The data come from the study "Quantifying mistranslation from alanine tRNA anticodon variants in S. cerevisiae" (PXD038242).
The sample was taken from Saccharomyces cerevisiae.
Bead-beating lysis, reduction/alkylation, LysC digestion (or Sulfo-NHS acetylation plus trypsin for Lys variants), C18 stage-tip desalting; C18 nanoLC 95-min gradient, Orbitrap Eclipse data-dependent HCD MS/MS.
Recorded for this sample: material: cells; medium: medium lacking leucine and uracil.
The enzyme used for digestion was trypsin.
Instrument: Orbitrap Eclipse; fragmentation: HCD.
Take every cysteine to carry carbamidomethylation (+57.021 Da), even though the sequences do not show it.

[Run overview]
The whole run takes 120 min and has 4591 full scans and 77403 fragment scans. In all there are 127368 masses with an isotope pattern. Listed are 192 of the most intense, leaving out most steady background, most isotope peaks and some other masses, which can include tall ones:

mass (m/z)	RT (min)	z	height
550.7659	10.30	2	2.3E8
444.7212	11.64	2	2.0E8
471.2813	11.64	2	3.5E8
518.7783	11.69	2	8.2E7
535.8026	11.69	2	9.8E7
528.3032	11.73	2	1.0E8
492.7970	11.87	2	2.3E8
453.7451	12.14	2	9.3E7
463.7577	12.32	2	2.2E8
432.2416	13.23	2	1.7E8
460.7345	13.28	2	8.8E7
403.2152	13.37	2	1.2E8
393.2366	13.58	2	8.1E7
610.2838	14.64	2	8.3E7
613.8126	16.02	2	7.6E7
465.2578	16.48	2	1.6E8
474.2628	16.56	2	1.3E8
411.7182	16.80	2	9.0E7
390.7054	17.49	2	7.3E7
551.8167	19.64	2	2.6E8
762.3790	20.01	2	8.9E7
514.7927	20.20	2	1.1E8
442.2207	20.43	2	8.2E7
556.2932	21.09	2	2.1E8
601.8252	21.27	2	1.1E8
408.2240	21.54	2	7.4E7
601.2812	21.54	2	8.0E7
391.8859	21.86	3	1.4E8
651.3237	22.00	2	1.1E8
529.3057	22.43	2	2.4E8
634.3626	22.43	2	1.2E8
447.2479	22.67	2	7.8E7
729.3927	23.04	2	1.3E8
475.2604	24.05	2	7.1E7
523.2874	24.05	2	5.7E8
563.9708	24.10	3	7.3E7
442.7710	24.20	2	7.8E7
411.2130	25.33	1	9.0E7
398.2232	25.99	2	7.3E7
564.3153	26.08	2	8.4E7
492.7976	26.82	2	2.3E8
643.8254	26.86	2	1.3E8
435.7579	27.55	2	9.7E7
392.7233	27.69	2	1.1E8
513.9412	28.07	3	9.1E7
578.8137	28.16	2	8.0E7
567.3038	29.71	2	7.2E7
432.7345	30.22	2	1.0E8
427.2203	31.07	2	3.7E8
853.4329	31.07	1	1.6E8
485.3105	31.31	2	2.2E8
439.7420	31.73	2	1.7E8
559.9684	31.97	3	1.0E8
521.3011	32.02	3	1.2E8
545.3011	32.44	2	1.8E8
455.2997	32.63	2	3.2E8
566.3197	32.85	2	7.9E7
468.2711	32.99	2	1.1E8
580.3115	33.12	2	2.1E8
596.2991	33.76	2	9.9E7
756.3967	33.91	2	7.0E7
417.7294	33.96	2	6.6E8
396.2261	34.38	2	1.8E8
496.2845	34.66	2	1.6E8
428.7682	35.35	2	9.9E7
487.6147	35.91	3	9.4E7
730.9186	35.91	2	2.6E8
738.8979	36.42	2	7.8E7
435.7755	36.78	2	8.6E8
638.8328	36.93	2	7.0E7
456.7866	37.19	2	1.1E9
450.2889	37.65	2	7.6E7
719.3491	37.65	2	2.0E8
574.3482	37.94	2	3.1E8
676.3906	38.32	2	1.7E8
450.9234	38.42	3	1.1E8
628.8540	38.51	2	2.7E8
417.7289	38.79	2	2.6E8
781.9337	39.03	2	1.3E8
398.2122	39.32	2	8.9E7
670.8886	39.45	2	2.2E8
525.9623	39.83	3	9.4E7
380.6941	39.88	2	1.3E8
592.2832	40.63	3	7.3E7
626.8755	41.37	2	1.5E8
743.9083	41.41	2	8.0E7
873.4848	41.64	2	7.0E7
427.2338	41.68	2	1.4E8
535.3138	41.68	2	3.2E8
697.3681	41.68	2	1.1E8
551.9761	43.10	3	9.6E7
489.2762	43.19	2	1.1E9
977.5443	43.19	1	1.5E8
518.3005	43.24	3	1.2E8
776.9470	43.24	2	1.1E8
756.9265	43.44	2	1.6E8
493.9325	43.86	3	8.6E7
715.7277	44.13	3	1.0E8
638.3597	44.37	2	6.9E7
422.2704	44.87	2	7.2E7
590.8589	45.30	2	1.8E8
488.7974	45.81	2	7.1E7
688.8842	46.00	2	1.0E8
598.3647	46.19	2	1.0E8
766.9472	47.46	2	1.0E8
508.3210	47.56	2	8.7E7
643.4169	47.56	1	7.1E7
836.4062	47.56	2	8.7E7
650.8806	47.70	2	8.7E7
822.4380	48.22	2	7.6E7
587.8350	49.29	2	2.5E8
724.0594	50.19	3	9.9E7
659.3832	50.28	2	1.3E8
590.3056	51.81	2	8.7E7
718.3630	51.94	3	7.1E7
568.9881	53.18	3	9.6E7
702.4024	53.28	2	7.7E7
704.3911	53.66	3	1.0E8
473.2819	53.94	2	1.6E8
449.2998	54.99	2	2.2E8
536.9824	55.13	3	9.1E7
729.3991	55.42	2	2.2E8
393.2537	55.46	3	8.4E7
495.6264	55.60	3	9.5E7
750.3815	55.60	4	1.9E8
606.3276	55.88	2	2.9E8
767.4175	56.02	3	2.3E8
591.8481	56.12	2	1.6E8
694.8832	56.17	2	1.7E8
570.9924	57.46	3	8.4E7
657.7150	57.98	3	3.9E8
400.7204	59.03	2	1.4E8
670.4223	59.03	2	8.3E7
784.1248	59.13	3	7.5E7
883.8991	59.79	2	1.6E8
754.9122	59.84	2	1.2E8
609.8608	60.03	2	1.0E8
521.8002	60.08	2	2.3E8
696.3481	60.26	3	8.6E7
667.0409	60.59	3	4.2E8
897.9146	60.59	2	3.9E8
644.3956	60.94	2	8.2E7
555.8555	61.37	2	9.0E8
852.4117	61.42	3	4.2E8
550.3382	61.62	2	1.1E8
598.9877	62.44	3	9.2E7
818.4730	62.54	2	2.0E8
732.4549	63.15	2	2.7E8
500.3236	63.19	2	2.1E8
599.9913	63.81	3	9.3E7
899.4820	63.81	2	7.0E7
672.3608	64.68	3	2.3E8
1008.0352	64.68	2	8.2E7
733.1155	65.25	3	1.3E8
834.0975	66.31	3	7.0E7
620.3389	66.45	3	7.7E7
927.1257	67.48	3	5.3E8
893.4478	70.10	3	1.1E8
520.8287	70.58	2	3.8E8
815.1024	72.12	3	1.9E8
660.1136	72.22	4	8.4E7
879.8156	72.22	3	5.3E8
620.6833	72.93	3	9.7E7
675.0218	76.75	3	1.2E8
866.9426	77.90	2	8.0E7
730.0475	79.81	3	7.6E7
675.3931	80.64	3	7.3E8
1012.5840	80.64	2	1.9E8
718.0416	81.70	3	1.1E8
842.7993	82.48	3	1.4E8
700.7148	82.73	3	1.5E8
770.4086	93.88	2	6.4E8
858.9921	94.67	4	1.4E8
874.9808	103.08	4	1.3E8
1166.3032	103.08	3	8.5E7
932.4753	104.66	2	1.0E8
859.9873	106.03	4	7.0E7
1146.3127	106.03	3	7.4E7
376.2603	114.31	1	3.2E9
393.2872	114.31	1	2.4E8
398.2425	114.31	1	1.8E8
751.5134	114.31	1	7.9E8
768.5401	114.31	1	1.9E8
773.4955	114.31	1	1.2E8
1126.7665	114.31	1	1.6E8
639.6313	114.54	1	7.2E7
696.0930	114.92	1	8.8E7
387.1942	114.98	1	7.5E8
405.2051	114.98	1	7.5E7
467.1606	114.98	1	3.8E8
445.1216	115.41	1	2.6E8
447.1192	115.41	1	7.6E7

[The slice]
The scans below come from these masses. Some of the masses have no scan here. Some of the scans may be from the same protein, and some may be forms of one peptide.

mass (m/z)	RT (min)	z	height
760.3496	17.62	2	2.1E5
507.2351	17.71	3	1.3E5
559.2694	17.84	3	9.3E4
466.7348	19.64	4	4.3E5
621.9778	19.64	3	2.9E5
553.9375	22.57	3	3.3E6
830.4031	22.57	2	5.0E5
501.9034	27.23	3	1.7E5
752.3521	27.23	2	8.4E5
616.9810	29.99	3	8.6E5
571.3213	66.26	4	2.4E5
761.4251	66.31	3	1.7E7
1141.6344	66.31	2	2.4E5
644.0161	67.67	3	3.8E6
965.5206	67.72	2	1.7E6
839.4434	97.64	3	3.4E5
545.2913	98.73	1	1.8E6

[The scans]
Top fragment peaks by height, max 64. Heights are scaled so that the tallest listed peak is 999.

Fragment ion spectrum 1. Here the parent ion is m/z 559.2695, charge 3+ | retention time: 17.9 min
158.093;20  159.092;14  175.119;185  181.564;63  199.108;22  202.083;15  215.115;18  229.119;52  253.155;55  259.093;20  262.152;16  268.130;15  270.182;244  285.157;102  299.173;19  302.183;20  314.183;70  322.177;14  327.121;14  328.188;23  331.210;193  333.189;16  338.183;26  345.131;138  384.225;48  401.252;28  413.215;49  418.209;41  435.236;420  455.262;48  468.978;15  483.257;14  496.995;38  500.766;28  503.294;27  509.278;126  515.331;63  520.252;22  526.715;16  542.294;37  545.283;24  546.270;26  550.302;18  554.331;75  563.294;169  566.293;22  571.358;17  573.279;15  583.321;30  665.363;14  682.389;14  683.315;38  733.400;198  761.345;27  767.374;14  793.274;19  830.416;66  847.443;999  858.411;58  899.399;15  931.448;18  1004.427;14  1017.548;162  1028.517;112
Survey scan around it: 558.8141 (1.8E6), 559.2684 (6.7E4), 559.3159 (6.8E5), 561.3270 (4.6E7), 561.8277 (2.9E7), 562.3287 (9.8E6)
ID: RYEAYSQQM[Oxidation]K[Acetyl]ASR [0.90]
From: Cell division control protein 48 (CDC48, P25694)
Ion assignments:
| m/z | ion |
|---|---|
| 175.119 | y1 |
| 683.315 | b5 |
| 503.294 | y4 |
| 520.252 | b4 |
| 158.093 | y1-17 |
| 333.189 | y3 |
| 262.152 | y2 |

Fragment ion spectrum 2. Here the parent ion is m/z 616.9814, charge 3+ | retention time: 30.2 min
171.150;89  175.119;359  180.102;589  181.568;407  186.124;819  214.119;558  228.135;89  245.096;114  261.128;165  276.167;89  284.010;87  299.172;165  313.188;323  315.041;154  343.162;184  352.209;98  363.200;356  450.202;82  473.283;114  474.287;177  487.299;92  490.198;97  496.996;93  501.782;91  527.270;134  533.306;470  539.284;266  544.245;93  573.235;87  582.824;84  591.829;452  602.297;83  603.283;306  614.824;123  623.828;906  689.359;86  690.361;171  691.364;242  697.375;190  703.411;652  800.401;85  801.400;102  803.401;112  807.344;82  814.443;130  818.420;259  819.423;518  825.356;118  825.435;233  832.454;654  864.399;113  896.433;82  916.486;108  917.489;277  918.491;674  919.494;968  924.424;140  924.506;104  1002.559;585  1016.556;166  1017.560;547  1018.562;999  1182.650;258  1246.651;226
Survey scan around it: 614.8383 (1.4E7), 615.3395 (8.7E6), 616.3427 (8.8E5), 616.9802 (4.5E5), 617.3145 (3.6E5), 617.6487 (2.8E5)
ID: GRETMYSVVQK[Acetyl]SQHR via the M+1 peak [0.85]
From: V-type proton ATPase catalytic subunit A (VMA1, P17255)
Ion assignments:
| m/z | ion |
|---|---|
| 175.119 | y1 |
| 825.435 | y6 |
| 697.375 | y5 |
| 924.424 | b8 |
| 527.270 | y4 |
| 825.356 | b7 |
| 924.506 | y7 |
| 807.344 | b7-18 |
| 896.433 | a8 |

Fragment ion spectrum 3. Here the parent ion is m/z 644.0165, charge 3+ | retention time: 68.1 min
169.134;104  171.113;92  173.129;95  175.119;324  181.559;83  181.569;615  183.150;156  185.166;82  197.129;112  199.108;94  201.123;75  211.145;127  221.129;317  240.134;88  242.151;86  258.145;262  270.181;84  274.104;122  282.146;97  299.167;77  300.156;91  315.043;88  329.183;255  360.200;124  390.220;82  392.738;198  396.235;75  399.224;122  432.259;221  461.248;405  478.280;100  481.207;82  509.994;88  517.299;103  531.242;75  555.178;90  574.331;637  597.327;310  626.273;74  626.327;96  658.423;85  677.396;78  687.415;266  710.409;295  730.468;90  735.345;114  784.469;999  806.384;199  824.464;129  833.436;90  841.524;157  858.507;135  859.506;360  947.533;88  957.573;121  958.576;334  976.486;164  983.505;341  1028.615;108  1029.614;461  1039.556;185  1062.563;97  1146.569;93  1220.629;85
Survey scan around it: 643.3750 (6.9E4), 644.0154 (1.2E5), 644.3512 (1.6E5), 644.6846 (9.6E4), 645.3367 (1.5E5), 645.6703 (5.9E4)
ID: PVTEK[Acetyl]LSADYPLLTGQR [0.99]
From: V-type proton ATPase catalytic subunit A (VMA1, P17255)
Ion assignments:
| m/z | ion |
|---|---|
| 784.469 | y7 |
| 574.331 | y5 |
| 461.248 | y4 |
| 983.505 | b9 |
| 175.119 | y1 |
| 597.327 | b5 |
| 710.409 | b6 |
| 687.415 | y6 |
| 392.738 | y7(2+) |
| 183.150 | int PL-28 |
| 211.145 | int PL |
| 360.200 | y3 |
| 399.224 | b7(2+) |
| 274.104 | int SAD |
| 197.129 | b2 |
| 169.134 | a2 |
| 282.146 | int EK[Acetyl]-18 |
| 1062.563 | y9 |
| 173.129 | int VT-28 |
| 1146.569 | b10 |
| 300.156 | int EK[Acetyl] |
| 947.533 | y8 |
| 1220.629 | y11 |
| 270.181 | a3 |
| 390.220 | b7-18(2+) |
| 299.167 | b5(2+) |
| 201.123 | int VT |

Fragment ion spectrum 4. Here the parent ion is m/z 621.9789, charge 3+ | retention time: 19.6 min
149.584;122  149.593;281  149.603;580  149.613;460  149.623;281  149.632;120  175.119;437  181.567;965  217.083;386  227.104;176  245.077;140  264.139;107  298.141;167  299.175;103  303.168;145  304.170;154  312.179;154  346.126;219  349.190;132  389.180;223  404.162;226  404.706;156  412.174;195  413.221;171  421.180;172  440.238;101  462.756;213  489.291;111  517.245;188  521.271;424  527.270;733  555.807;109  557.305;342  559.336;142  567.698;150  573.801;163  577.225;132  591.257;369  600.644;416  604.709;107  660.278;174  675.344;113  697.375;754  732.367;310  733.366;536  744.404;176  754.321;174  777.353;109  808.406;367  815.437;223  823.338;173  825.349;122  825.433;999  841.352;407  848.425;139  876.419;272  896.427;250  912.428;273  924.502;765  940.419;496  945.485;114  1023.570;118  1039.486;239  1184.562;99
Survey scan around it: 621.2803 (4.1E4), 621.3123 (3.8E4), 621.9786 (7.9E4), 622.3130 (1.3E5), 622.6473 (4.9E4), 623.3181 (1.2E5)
ID: GRETM[Oxidation]YSVVQK[Acetyl]SQHR [0.99]
From: V-type proton ATPase catalytic subunit A (VMA1, P17255)
Ion assignments:
| m/z | ion |
|---|---|
| 825.433 | y6 |
| 924.502 | y7 |
| 697.375 | y5 |
| 527.270 | y4 |
| 940.419 | b8 |
| 175.119 | y1 |
| 600.644 | p-64(3+) |
| 841.352 | b7 |
| 591.257 | b5 |
| 808.406 | y6-17 |
| 912.428 | a8 |
| 876.419 | b8-64 |
| 1039.486 | b9 |
| 462.756 | y7(2+) |
| 412.174 | b7-18(2+) |
| 754.321 | b6 |
| 823.338 | b7-18 |
| 421.180 | b7(2+) |
| 413.221 | y6(2+) |
| 404.706 | y6-17(2+) |
| 312.179 | y2 |
| 349.190 | y5(2+) |
| 1023.570 | y8 |
| 777.353 | b7-64 |
| 555.807 | y9(2+) |
| 264.139 | y4(2+) |
| 299.175 | int QK[Acetyl] |
| 440.238 | y3 |

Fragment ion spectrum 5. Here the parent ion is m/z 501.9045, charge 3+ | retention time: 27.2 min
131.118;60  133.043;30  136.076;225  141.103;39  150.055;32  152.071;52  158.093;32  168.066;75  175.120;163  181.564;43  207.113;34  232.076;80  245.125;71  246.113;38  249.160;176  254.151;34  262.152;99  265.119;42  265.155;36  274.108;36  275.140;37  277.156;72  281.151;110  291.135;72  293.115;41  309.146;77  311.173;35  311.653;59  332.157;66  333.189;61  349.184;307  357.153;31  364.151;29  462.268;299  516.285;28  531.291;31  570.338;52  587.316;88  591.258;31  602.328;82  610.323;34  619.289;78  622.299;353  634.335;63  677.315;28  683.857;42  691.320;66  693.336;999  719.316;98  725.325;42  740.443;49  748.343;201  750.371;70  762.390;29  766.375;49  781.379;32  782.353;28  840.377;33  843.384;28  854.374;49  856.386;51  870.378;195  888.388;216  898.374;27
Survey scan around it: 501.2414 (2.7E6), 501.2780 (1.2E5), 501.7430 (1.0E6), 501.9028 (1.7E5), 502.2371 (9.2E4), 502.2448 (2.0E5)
Relative to scan 1, this peptide measures about 172.10 Da lighter. Recurring here: that scan's y1, y2 and y3.
ID: YEAYSQQMK[Acetyl]ASR [0.99]
From: Cell division control protein 48 (CDC48, P25694)
Ion assignments:
| m/z | ion |
|---|---|
| 136.076 | imm. Y |
| 175.120 | y1 |
| 262.152 | y2 |
| 245.125 | y2-17 |
| 634.335 | y5 |
| 333.189 | y3 |
| 265.119 | a2 |
| 293.115 | b2 |
| 158.093 | y1-17 |
| 762.390 | y6 |
| 364.151 | b3 |

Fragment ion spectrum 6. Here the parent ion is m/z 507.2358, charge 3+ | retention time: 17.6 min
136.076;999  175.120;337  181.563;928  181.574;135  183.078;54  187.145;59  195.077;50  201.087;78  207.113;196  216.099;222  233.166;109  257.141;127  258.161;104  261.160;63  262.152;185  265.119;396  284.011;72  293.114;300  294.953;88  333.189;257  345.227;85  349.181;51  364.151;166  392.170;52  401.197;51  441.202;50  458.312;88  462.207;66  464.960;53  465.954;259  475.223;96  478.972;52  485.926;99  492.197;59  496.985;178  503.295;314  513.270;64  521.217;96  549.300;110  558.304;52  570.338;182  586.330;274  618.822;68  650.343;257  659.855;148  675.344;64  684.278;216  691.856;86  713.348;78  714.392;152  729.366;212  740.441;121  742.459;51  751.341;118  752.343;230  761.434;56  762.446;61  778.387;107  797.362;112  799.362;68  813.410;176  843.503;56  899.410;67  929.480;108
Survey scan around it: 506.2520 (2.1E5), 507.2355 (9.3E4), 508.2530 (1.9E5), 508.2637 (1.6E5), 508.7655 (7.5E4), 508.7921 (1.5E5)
Against scan 5, the neutral mass is about 15.99 Da heavier. The peaks in common include that scan's b2, b3, y1, y2 and y3. Shifted by that mass: that scan's y6 to 778.387.
ID: YEAYSQQM[Oxidation]K[Acetyl]ASR [0.99]
From: Cell division control protein 48 (CDC48, P25694)
Ion assignments:
| m/z | ion |
|---|---|
| 136.076 | imm. Y |
| 265.119 | a2 |
| 175.120 | y1 |
| 503.295 | y4 |
| 293.114 | b2 |
| 586.330 | y5-64 |
| 333.189 | y3 |
| 262.152 | y2 |
| 364.151 | b3 |
| 714.392 | y6-64 |
| 929.480 | y8-64 |
| 778.387 | y6 |

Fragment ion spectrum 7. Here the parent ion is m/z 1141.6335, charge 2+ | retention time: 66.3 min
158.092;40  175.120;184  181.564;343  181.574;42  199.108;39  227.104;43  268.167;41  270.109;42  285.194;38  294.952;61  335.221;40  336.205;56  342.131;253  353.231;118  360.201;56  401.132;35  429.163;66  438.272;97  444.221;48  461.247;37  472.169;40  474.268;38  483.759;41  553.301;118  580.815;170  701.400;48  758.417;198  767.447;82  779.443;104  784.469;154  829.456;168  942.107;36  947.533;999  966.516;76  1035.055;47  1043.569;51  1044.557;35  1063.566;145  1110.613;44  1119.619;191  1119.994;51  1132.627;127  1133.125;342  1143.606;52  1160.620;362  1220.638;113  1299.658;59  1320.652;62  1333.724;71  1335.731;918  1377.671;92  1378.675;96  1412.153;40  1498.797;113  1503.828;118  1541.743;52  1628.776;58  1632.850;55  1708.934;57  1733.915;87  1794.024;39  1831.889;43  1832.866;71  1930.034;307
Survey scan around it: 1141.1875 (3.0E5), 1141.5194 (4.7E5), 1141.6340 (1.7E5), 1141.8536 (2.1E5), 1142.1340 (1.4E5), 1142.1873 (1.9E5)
Compared with scan 3, the neutral mass is about 352.22 Da heavier. Shared peaks include that scan's y1, y3, y4, y7, y8 and y11. Shifted by that mass: scan 3's b9 to 1335.731 (b12 here), b10 to 1498.797 (b13 here).
ID: VPRPVTEK[Acetyl]LSADYPLLTGQR [0.99]
From: V-type proton ATPase catalytic subunit A (VMA1, P17255)
Ion assignments:
| m/z | ion |
|---|---|
| 947.533 | y8 |
| 1335.731 | b12 |
| 1133.125 | p-17(2+) |
| 1930.034 | y17 |
| 175.120 | y1 |
| 784.469 | y7 |
| 1132.627 | p-18(2+) |
| 353.231 | b3 |
| 1503.828 | y13 |
| 1498.797 | b13 |
| 1220.638 | y11 |
| 779.443 | b7 |
| 1733.915 | y15 |
| 767.447 | y7-17 |
| 1333.724 | y12 |
| 1708.934 | b15 |
| 336.205 | b3-17 |
| 360.201 | y3 |
| 1043.569 | y18(2+) |
| 444.221 | y4-17 |
| 1035.055 | y18-17(2+) |
| 158.092 | y1-17 |
| 335.221 | b3-18 |
| 461.247 | y4 |
| 1044.557 | y9-18 |

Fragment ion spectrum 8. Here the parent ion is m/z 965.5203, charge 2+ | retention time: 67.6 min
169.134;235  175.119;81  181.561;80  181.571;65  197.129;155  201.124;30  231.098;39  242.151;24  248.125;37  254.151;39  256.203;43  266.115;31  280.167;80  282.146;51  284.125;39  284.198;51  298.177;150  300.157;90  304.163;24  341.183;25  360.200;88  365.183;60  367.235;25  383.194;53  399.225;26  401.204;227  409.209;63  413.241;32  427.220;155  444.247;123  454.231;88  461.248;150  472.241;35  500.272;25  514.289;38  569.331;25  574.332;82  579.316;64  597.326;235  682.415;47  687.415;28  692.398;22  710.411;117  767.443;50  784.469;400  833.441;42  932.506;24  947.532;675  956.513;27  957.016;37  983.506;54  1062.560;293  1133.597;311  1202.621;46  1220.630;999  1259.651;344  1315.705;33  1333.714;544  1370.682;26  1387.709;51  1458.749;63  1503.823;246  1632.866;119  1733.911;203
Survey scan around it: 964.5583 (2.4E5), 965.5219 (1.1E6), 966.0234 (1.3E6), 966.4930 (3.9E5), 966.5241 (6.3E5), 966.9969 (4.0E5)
The same neutral mass as scan 3, at another charge. Recurring here: scan 3's y3, y4, y5, y6, y7, y8, y9 and y11.
ID: PVTEK[Acetyl]LSADYPLLTGQR [0.99]
From: V-type proton ATPase catalytic subunit A (VMA1, P17255)
Ion assignments:
| m/z | ion |
|---|---|
| 1220.630 | y11 |
| 947.532 | y8 |
| 1333.714 | y12 |
| 784.469 | y7 |
| 1133.597 | y10 |
| 1062.560 | y9 |
| 1503.823 | y13 |
| 169.134 | a2 |
| 597.326 | b5 |
| 401.204 | int TEK[Acetyl] |
| 1733.911 | y15 |
| 427.220 | b4 |
| 197.129 | b2 |
| 298.177 | b3 |
| 461.248 | y4 |
| 1632.866 | y14 |
| 710.411 | b6 |
| 300.157 | int EK[Acetyl] |
| 360.200 | y3 |
| 574.332 | y5 |
| 175.119 | y1 |
| 280.167 | b3-18 |
| 579.316 | b5-18 |
| 409.209 | b4-18 |
| 983.506 | b9 |
| 383.194 | int TEK[Acetyl]-18 |
| 282.146 | int EK[Acetyl]-18 |
| 284.198 | int K[Acetyl]L |
| 767.443 | y7-17 |
| 682.415 | a6 |
| 1202.621 | y11-18 |
| 256.203 | int K[Acetyl]L-28 |
| 231.098 | int TE |
| 514.289 | int TEK[Acetyl]L |
| 957.016 | p-17(2+) |
| 1315.705 | y12-18 |
| 413.241 | int EK[Acetyl]L |
| 201.124 | int VT |
| 687.415 | y6 |
| 956.513 | p-18(2+) |
| 399.225 | a4 |
| 569.331 | a5 |
| 500.272 | int VTEK[Acetyl] |
| 692.398 | b6-18 |

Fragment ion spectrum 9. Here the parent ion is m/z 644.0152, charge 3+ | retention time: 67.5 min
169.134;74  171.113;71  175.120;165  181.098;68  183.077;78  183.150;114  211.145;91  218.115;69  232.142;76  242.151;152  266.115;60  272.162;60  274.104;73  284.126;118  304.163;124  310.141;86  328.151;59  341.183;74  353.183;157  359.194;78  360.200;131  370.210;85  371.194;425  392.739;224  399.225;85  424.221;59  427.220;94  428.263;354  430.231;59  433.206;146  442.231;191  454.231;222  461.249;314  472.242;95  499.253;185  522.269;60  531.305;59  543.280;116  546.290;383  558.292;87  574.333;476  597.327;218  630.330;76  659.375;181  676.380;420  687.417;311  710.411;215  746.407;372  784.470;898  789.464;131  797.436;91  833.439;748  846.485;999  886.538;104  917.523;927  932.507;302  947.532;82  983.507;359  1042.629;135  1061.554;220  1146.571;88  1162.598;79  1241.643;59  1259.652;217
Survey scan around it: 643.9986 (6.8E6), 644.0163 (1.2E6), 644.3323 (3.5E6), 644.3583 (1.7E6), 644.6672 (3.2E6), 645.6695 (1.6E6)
The same neutral mass as scan 8, at another charge and at about the same time. The peaks in common include that scan's b9, y1, y3, y4, y5, y6, y7 and y8.
ID: PVTEK[Acetyl]LSADYPLLTGQR [0.99]
From: V-type proton ATPase catalytic subunit A (VMA1, P17255)
Ion assignments:
| m/z | ion |
|---|---|
| 784.470 | y7 |
| 574.333 | y5 |
| 983.507 | b9 |
| 461.249 | y4 |
| 687.417 | y6 |
| 392.739 | y7(2+) |
| 597.327 | b5 |
| 710.411 | b6 |
| 175.120 | y1 |
| 360.200 | y3 |
| 427.220 | b4 |
| 797.436 | b7 |
| 1146.571 | b10 |
| 399.225 | b7(2+) |
| 947.532 | y8 |
| 169.134 | a2 |
| 274.104 | int SAD |
| 272.162 | int LSA |

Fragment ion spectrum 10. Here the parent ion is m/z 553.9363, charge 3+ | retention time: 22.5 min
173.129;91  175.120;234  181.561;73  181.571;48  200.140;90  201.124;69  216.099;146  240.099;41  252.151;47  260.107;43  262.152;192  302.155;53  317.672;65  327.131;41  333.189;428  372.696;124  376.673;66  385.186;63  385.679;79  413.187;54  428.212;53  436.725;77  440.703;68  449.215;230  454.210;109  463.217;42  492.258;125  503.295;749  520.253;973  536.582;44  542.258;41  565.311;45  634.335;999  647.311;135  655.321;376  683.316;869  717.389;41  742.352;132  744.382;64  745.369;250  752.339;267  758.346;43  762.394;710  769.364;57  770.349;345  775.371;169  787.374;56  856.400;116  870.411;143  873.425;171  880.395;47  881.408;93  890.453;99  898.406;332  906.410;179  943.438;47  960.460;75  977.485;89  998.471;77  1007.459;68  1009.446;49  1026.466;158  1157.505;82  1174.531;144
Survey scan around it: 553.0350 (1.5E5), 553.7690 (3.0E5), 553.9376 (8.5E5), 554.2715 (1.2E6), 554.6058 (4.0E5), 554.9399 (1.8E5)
Relative to scan 1, this peptide measures about 16.00 Da lighter. Recurring here: scan 1's b4, b5, y1, y2, y3 and y4.
ID: RYEAYSQQMK[Acetyl]ASR [0.99]
From: Cell division control protein 48 (CDC48, P25694)
Ion assignments:
| m/z | ion |
|---|---|
| 634.335 | y5 |
| 520.253 | b4 |
| 683.316 | b5 |
| 503.295 | y4 |
| 762.394 | y6 |
| 333.189 | y3 |
| 655.321 | a5 |
| 770.349 | b6 |
| 898.406 | b7 |
| 745.369 | y6-17 |
| 175.120 | y1 |
| 449.215 | b3 |
| 262.152 | y2 |
| 873.425 | y7-17 |
| 1026.466 | b8 |
| 216.099 | int SQ |
| 870.411 | a7 |
| 742.352 | a6 |
| 492.258 | a4 |
| 372.696 | y6-18(2+) |
| 890.453 | y7 |
| 977.485 | y8 |
| 1157.505 | b9 |
| 385.679 | b6(2+) |
| 998.471 | a8 |
| 436.725 | y7-18(2+) |
| 960.460 | y8-17 |
| 440.703 | b7-18(2+) |
| 376.673 | b6-18(2+) |
| 317.672 | y5(2+) |
| 744.382 | y6-18 |
| 302.155 | int MK[Acetyl] |
| 1009.446 | b8-17 |
| 252.151 | y4(2+) |
| 880.395 | b7-18 |
| 260.107 | int QM |

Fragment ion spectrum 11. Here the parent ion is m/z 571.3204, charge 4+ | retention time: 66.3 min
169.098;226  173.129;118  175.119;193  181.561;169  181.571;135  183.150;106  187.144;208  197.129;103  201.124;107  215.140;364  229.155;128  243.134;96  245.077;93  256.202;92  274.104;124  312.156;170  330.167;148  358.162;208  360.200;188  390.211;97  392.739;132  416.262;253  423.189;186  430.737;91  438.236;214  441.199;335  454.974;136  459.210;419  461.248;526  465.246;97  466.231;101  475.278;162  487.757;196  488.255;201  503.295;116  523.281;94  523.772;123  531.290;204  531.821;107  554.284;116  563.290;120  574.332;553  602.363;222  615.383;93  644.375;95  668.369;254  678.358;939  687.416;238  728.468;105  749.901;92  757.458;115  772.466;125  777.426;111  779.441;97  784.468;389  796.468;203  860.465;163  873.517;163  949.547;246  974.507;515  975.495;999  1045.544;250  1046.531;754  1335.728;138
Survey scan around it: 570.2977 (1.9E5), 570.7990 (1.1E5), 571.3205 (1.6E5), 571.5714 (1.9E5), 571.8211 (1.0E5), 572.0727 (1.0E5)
The same neutral mass as scan 7, at another charge and at about the same time. The peaks in common include that scan's b7, b12, y1, y3, y4 and y7.
ID: VPRPVTEK[Acetyl]LSADYPLLTGQR [0.99]
From: V-type proton ATPase catalytic subunit A (VMA1, P17255)
Ion assignments:
| m/z | ion |
|---|---|
| 574.332 | y5 |
| 461.248 | y4 |
| 784.468 | y7 |
| 668.369 | b12(2+) |
| 949.547 | b8 |
| 687.416 | y6 |
| 175.119 | y1 |
| 360.200 | y3 |
| 312.156 | int VTE-18 |
| 475.278 | b8(2+) |
| 330.167 | int VTE |
| 1335.728 | b12 |
| 392.739 | y7(2+) |
| 274.104 | int SAD |
| 531.821 | b9(2+) |
| 197.129 | b2 |
| 779.441 | b7 |
| 749.901 | b13(2+) |

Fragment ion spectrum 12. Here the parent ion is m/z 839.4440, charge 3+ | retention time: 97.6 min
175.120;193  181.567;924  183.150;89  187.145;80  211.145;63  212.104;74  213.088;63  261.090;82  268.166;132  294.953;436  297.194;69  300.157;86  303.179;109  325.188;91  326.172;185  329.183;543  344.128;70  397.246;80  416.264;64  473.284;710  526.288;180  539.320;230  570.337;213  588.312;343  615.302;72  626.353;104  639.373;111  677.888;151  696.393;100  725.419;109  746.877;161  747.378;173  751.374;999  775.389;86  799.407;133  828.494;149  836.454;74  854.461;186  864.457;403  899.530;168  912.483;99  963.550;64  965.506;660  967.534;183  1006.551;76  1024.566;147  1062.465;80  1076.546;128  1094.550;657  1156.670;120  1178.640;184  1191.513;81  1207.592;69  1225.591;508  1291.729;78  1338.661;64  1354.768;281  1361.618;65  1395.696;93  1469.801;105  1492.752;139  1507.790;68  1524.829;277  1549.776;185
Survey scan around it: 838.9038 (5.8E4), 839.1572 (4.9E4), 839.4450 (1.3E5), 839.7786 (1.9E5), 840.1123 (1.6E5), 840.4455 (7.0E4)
ID: TGK[Acetyl]PLSVELGPGLMETIYDGIQR [0.98]
From: V-type proton ATPase catalytic subunit A (VMA1, P17255)
Ion assignments:
| m/z | ion |
|---|---|
| 751.374 | y6 |
| 473.284 | y4 |
| 965.506 | y8 |
| 1094.550 | y9 |
| 329.183 | b3 |
| 1225.591 | y10 |
| 864.457 | y7 |
| 588.312 | y5 |
| 539.320 | b5 |
| 175.120 | y1 |
| 854.461 | b8 |
| 1549.776 | y14 |
| 1178.640 | b12 |
| 526.288 | int PLSVE |
| 747.378 | y13(2+) isotope |
| 746.877 | y13(2+) |
| 1024.566 | b10 |
| 1492.752 | y13 |
| 268.166 | int K[Acetyl]P |
| 1076.546 | y9-18 |
| 639.373 | int PLSVEL |
| 725.419 | b7 |
| 303.179 | y2 |
| 626.353 | b6 |
| 1395.696 | y12 |
| 325.188 | int GK[Acetyl]P |
| 183.150 | int PL-28 |
| 775.389 | y14(2+) |
| 300.157 | int ELG |
| 261.090 | int ME |
| 397.246 | int PLSV |
| 1291.729 | b13 |
| 1006.551 | b10-18 |
| 836.454 | b8-18 |
| 212.104 | int GPG |
| 1207.592 | y10-18 |
| 416.264 | y3 |
| 211.145 | int PL |

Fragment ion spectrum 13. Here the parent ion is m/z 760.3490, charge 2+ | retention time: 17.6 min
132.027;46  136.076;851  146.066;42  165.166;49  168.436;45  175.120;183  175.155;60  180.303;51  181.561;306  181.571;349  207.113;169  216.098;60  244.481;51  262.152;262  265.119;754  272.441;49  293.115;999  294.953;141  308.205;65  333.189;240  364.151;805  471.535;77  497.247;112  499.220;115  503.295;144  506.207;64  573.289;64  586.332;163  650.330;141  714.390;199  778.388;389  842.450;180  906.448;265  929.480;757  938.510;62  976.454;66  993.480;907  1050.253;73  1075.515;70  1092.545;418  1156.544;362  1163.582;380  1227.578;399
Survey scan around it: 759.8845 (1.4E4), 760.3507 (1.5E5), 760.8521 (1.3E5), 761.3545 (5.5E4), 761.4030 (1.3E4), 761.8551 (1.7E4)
Same neutral mass as scan 6, in a different charge state and at about the same time. Recurring here: that scan's b2, b3, y1, y2, y3, y4 and y6.
ID: YEAYSQQM[Oxidation]K[Acetyl]ASR [0.99]
From: Cell division control protein 48 (CDC48, P25694)
Ion assignments:
| m/z | ion |
|---|---|
| 293.115 | b2 |
| 993.480 | y8 |
| 136.076 | imm. Y |
| 364.151 | b3 |
| 929.480 | y8-64 |
| 265.119 | a2 |
| 1092.545 | y9-64 |
| 1227.578 | y10 |
| 778.388 | y6 |
| 1163.582 | y10-64 |
| 1156.544 | y9 |
| 906.448 | y7 |
| 262.152 | y2 |
| 333.189 | y3 |
| 714.390 | y6-64 |
| 175.120 | y1 |
| 842.450 | y7-64 |
| 586.332 | y5-64 |
| 503.295 | y4 |
| 650.330 | y5 |
| 497.247 | y8(2+) |
| 976.454 | y8-17 |
| 216.098 | int SQ |

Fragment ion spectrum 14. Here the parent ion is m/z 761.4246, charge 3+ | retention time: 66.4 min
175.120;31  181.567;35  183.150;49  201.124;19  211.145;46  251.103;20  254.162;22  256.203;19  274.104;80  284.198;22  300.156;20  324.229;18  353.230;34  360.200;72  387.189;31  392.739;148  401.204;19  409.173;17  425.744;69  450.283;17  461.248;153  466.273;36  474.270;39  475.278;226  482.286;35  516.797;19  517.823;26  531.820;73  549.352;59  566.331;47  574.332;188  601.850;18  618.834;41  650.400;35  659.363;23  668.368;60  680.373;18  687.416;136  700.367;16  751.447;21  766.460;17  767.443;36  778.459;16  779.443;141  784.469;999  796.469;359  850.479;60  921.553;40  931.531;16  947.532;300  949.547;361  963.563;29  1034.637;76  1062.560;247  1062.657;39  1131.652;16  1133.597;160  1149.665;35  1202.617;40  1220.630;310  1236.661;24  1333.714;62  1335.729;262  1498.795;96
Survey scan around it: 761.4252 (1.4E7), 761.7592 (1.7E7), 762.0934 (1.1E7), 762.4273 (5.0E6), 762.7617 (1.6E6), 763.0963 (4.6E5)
The same neutral mass as scan 7, at another charge and at about the same time. Recurring here: that scan's b13, y1, y3, y4, y7, y8, y11 and y12.
ID: VPRPVTEK[Acetyl]LSADYPLLTGQR [0.99]
From: V-type proton ATPase catalytic subunit A (VMA1, P17255)
Ion assignments:
| m/z | ion |
|---|---|
| 784.469 | y7 |
| 949.547 | b8 |
| 1220.630 | y11 |
| 947.532 | y8 |
| 1335.729 | b12 |
| 1062.560 | y9 |
| 475.278 | b8(2+) |
| 574.332 | y5 |
| 1133.597 | y10 |
| 461.248 | y4 |
| 392.739 | y7(2+) |
| 779.443 | b7 |
| 687.416 | y6 |
| 1498.795 | b13 |
| 274.104 | int SAD |
| 531.820 | b9(2+) |
| 360.200 | y3 |
| 1333.714 | y12 |
| 668.368 | b12(2+) |
| 549.352 | b5 |
| 183.150 | int PL-28 |
| 566.331 | b10-18(2+) |
| 211.145 | int PL |
| 921.553 | a8 |
| 1202.617 | y11-18 |
| 474.270 | y8(2+) |
| 466.273 | b8-18(2+) |
| 767.443 | y7-17 |
| 1149.665 | b10 |
| 650.400 | b6 |
| 353.230 | b3 |
| 387.189 | int LSAD |
| 175.120 | y1 |
| 659.363 | b12-18(2+) |
| 284.198 | int K[Acetyl]L |
| 254.162 | int PR |
| 751.447 | a7 |
| 300.156 | int EK[Acetyl] |
| 401.204 | int TEK[Acetyl] |
| 256.203 | int K[Acetyl]L-28 |
| 201.124 | int VT |
| 324.229 | int PLL |
| 601.850 | b11-18(2+) |
| 680.373 | int PRPVTE |
| 450.283 | b4 |
| 766.460 | y7-18 |
| 1131.652 | b10-18 |
| 931.531 | b8-18 |

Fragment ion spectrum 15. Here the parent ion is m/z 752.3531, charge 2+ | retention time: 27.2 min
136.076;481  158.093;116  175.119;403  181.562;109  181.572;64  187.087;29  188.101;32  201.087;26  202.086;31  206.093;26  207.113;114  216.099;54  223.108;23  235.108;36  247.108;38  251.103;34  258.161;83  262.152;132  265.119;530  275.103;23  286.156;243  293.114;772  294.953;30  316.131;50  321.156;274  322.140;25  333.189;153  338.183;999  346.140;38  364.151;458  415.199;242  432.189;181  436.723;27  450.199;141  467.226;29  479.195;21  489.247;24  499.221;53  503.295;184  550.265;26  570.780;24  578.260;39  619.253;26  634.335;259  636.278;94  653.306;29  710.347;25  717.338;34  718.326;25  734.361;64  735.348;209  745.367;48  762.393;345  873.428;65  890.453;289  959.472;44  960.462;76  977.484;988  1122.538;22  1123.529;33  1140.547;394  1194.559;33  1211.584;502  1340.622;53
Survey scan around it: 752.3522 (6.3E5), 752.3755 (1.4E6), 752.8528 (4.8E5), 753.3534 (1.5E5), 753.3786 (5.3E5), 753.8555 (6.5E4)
Same neutral mass as scan 5, in a different charge state and at about the same time. The peaks in common include scan 5's b2, b3, y1, y2, y3, y5 and y6.
ID: YEAYSQQMK[Acetyl]ASR [0.99]
From: Cell division control protein 48 (CDC48, P25694)
Ion assignments:
| m/z | ion |
|---|---|
| 977.484 | y8 |
| 293.114 | b2 |
| 265.119 | a2 |
| 1211.584 | y10 |
| 136.076 | imm. Y |
| 364.151 | b3 |
| 175.119 | y1 |
| 1140.547 | y9 |
| 762.393 | y6 |
| 890.453 | y7 |
| 634.335 | y5 |
| 503.295 | y4 |
| 333.189 | y3 |
| 450.199 | int AYSQ |
| 262.152 | y2 |
| 158.093 | y1-17 |
| 207.113 | int AY-28 |
| 960.462 | y8-17 |
| 873.428 | y7-17 |
| 216.099 | int SQ |
| 1340.622 | y11 |
| 745.367 | y6-17 |
| 959.472 | y8-18 |
| 346.140 | b3-18 |
| 235.108 | int AY |
| 251.103 | int YS |
| 1194.559 | y10-17 |
| 1123.529 | y9-17 |
| 436.723 | y7-18(2+) |
| 201.087 | int EA |
| 322.140 | int AYS |
| 489.247 | y8(2+) |
| 570.780 | y9(2+) |
| 275.103 | b2-18 |
| 223.108 | int YS-28 |
| 1122.538 | y9-18 |

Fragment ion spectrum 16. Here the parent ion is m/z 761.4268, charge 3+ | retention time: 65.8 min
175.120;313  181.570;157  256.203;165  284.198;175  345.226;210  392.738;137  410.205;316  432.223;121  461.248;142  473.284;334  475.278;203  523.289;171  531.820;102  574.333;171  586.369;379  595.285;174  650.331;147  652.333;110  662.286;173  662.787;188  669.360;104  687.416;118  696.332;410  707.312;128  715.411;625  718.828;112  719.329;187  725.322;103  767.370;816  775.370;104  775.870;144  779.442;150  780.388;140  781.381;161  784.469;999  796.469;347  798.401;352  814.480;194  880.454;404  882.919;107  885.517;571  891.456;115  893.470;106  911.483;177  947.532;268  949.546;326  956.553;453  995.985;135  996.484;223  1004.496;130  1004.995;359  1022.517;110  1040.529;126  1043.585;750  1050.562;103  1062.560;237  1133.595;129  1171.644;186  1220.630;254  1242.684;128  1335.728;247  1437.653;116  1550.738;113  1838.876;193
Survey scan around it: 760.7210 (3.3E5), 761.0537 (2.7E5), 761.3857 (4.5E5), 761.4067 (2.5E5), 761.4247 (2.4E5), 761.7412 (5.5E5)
Same neutral mass as scan 11, in a different charge state and at about the same time. Recurring here: scan 11's b9(2+), b12, y1, y4, y5, y6, y7 and y7(2+).
ID: VPRPVTEK[Acetyl]LSADYPLLTGQR [0.99]
From: V-type proton ATPase catalytic subunit A (VMA1, P17255)
Ion assignments:
| m/z | ion |
|---|---|
| 784.469 | y7 |
| 949.546 | b8 |
| 175.120 | y1 |
| 947.532 | y8 |
| 1220.630 | y11 |
| 1335.728 | b12 |
| 1062.560 | y9 |
| 475.278 | b8(2+) |
| 574.333 | y5 |
| 779.442 | b7 |
| 461.248 | y4 |
| 392.738 | y7(2+) |
| 1133.595 | y10 |
| 687.416 | y6 |
| 531.820 | b9(2+) |

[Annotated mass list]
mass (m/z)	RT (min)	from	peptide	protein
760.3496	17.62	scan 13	YEAYSQQM[Oxidation]K[Acetyl]ASR	CDC48
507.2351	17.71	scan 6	YEAYSQQM[Oxidation]K[Acetyl]ASR	CDC48
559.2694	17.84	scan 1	RYEAYSQQM[Oxidation]K[Acetyl]ASR	CDC48
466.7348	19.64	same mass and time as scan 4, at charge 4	GRETM[Oxidation]YSVVQK[Acetyl]SQHR	VMA1
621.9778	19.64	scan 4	GRETM[Oxidation]YSVVQK[Acetyl]SQHR	VMA1
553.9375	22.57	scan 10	RYEAYSQQMK[Acetyl]ASR	CDC48
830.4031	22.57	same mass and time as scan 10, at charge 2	RYEAYSQQMK[Acetyl]ASR	CDC48
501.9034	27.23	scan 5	YEAYSQQMK[Acetyl]ASR	CDC48
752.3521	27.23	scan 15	YEAYSQQMK[Acetyl]ASR	CDC48
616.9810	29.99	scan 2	GRETMYSVVQK[Acetyl]SQHR via the M+1 peak	VMA1
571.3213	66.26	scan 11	VPRPVTEK[Acetyl]LSADYPLLTGQR	VMA1
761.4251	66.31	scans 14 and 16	VPRPVTEK[Acetyl]LSADYPLLTGQR	VMA1
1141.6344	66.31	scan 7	VPRPVTEK[Acetyl]LSADYPLLTGQR	VMA1
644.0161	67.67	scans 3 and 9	PVTEK[Acetyl]LSADYPLLTGQR	VMA1
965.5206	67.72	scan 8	PVTEK[Acetyl]LSADYPLLTGQR	VMA1
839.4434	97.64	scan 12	TGK[Acetyl]PLSVELGPGLMETIYDGIQR	VMA1
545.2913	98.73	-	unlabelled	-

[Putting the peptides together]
- Scans 1, 5, 6, 10, 13 and 15: 2 peptides of Cell division control protein 48 (CDC48, P25694). These scans cover residues 776-788 of its 835 residues.
- Scans 2, 3, 4, 7, 8, 9, 11, 12, 14 and 16: 4 peptides of V-type proton ATPase catalytic subunit A (VMA1, P17255). These scans cover residues 89-111, 220-239 and 326-340 of its 1071 residues.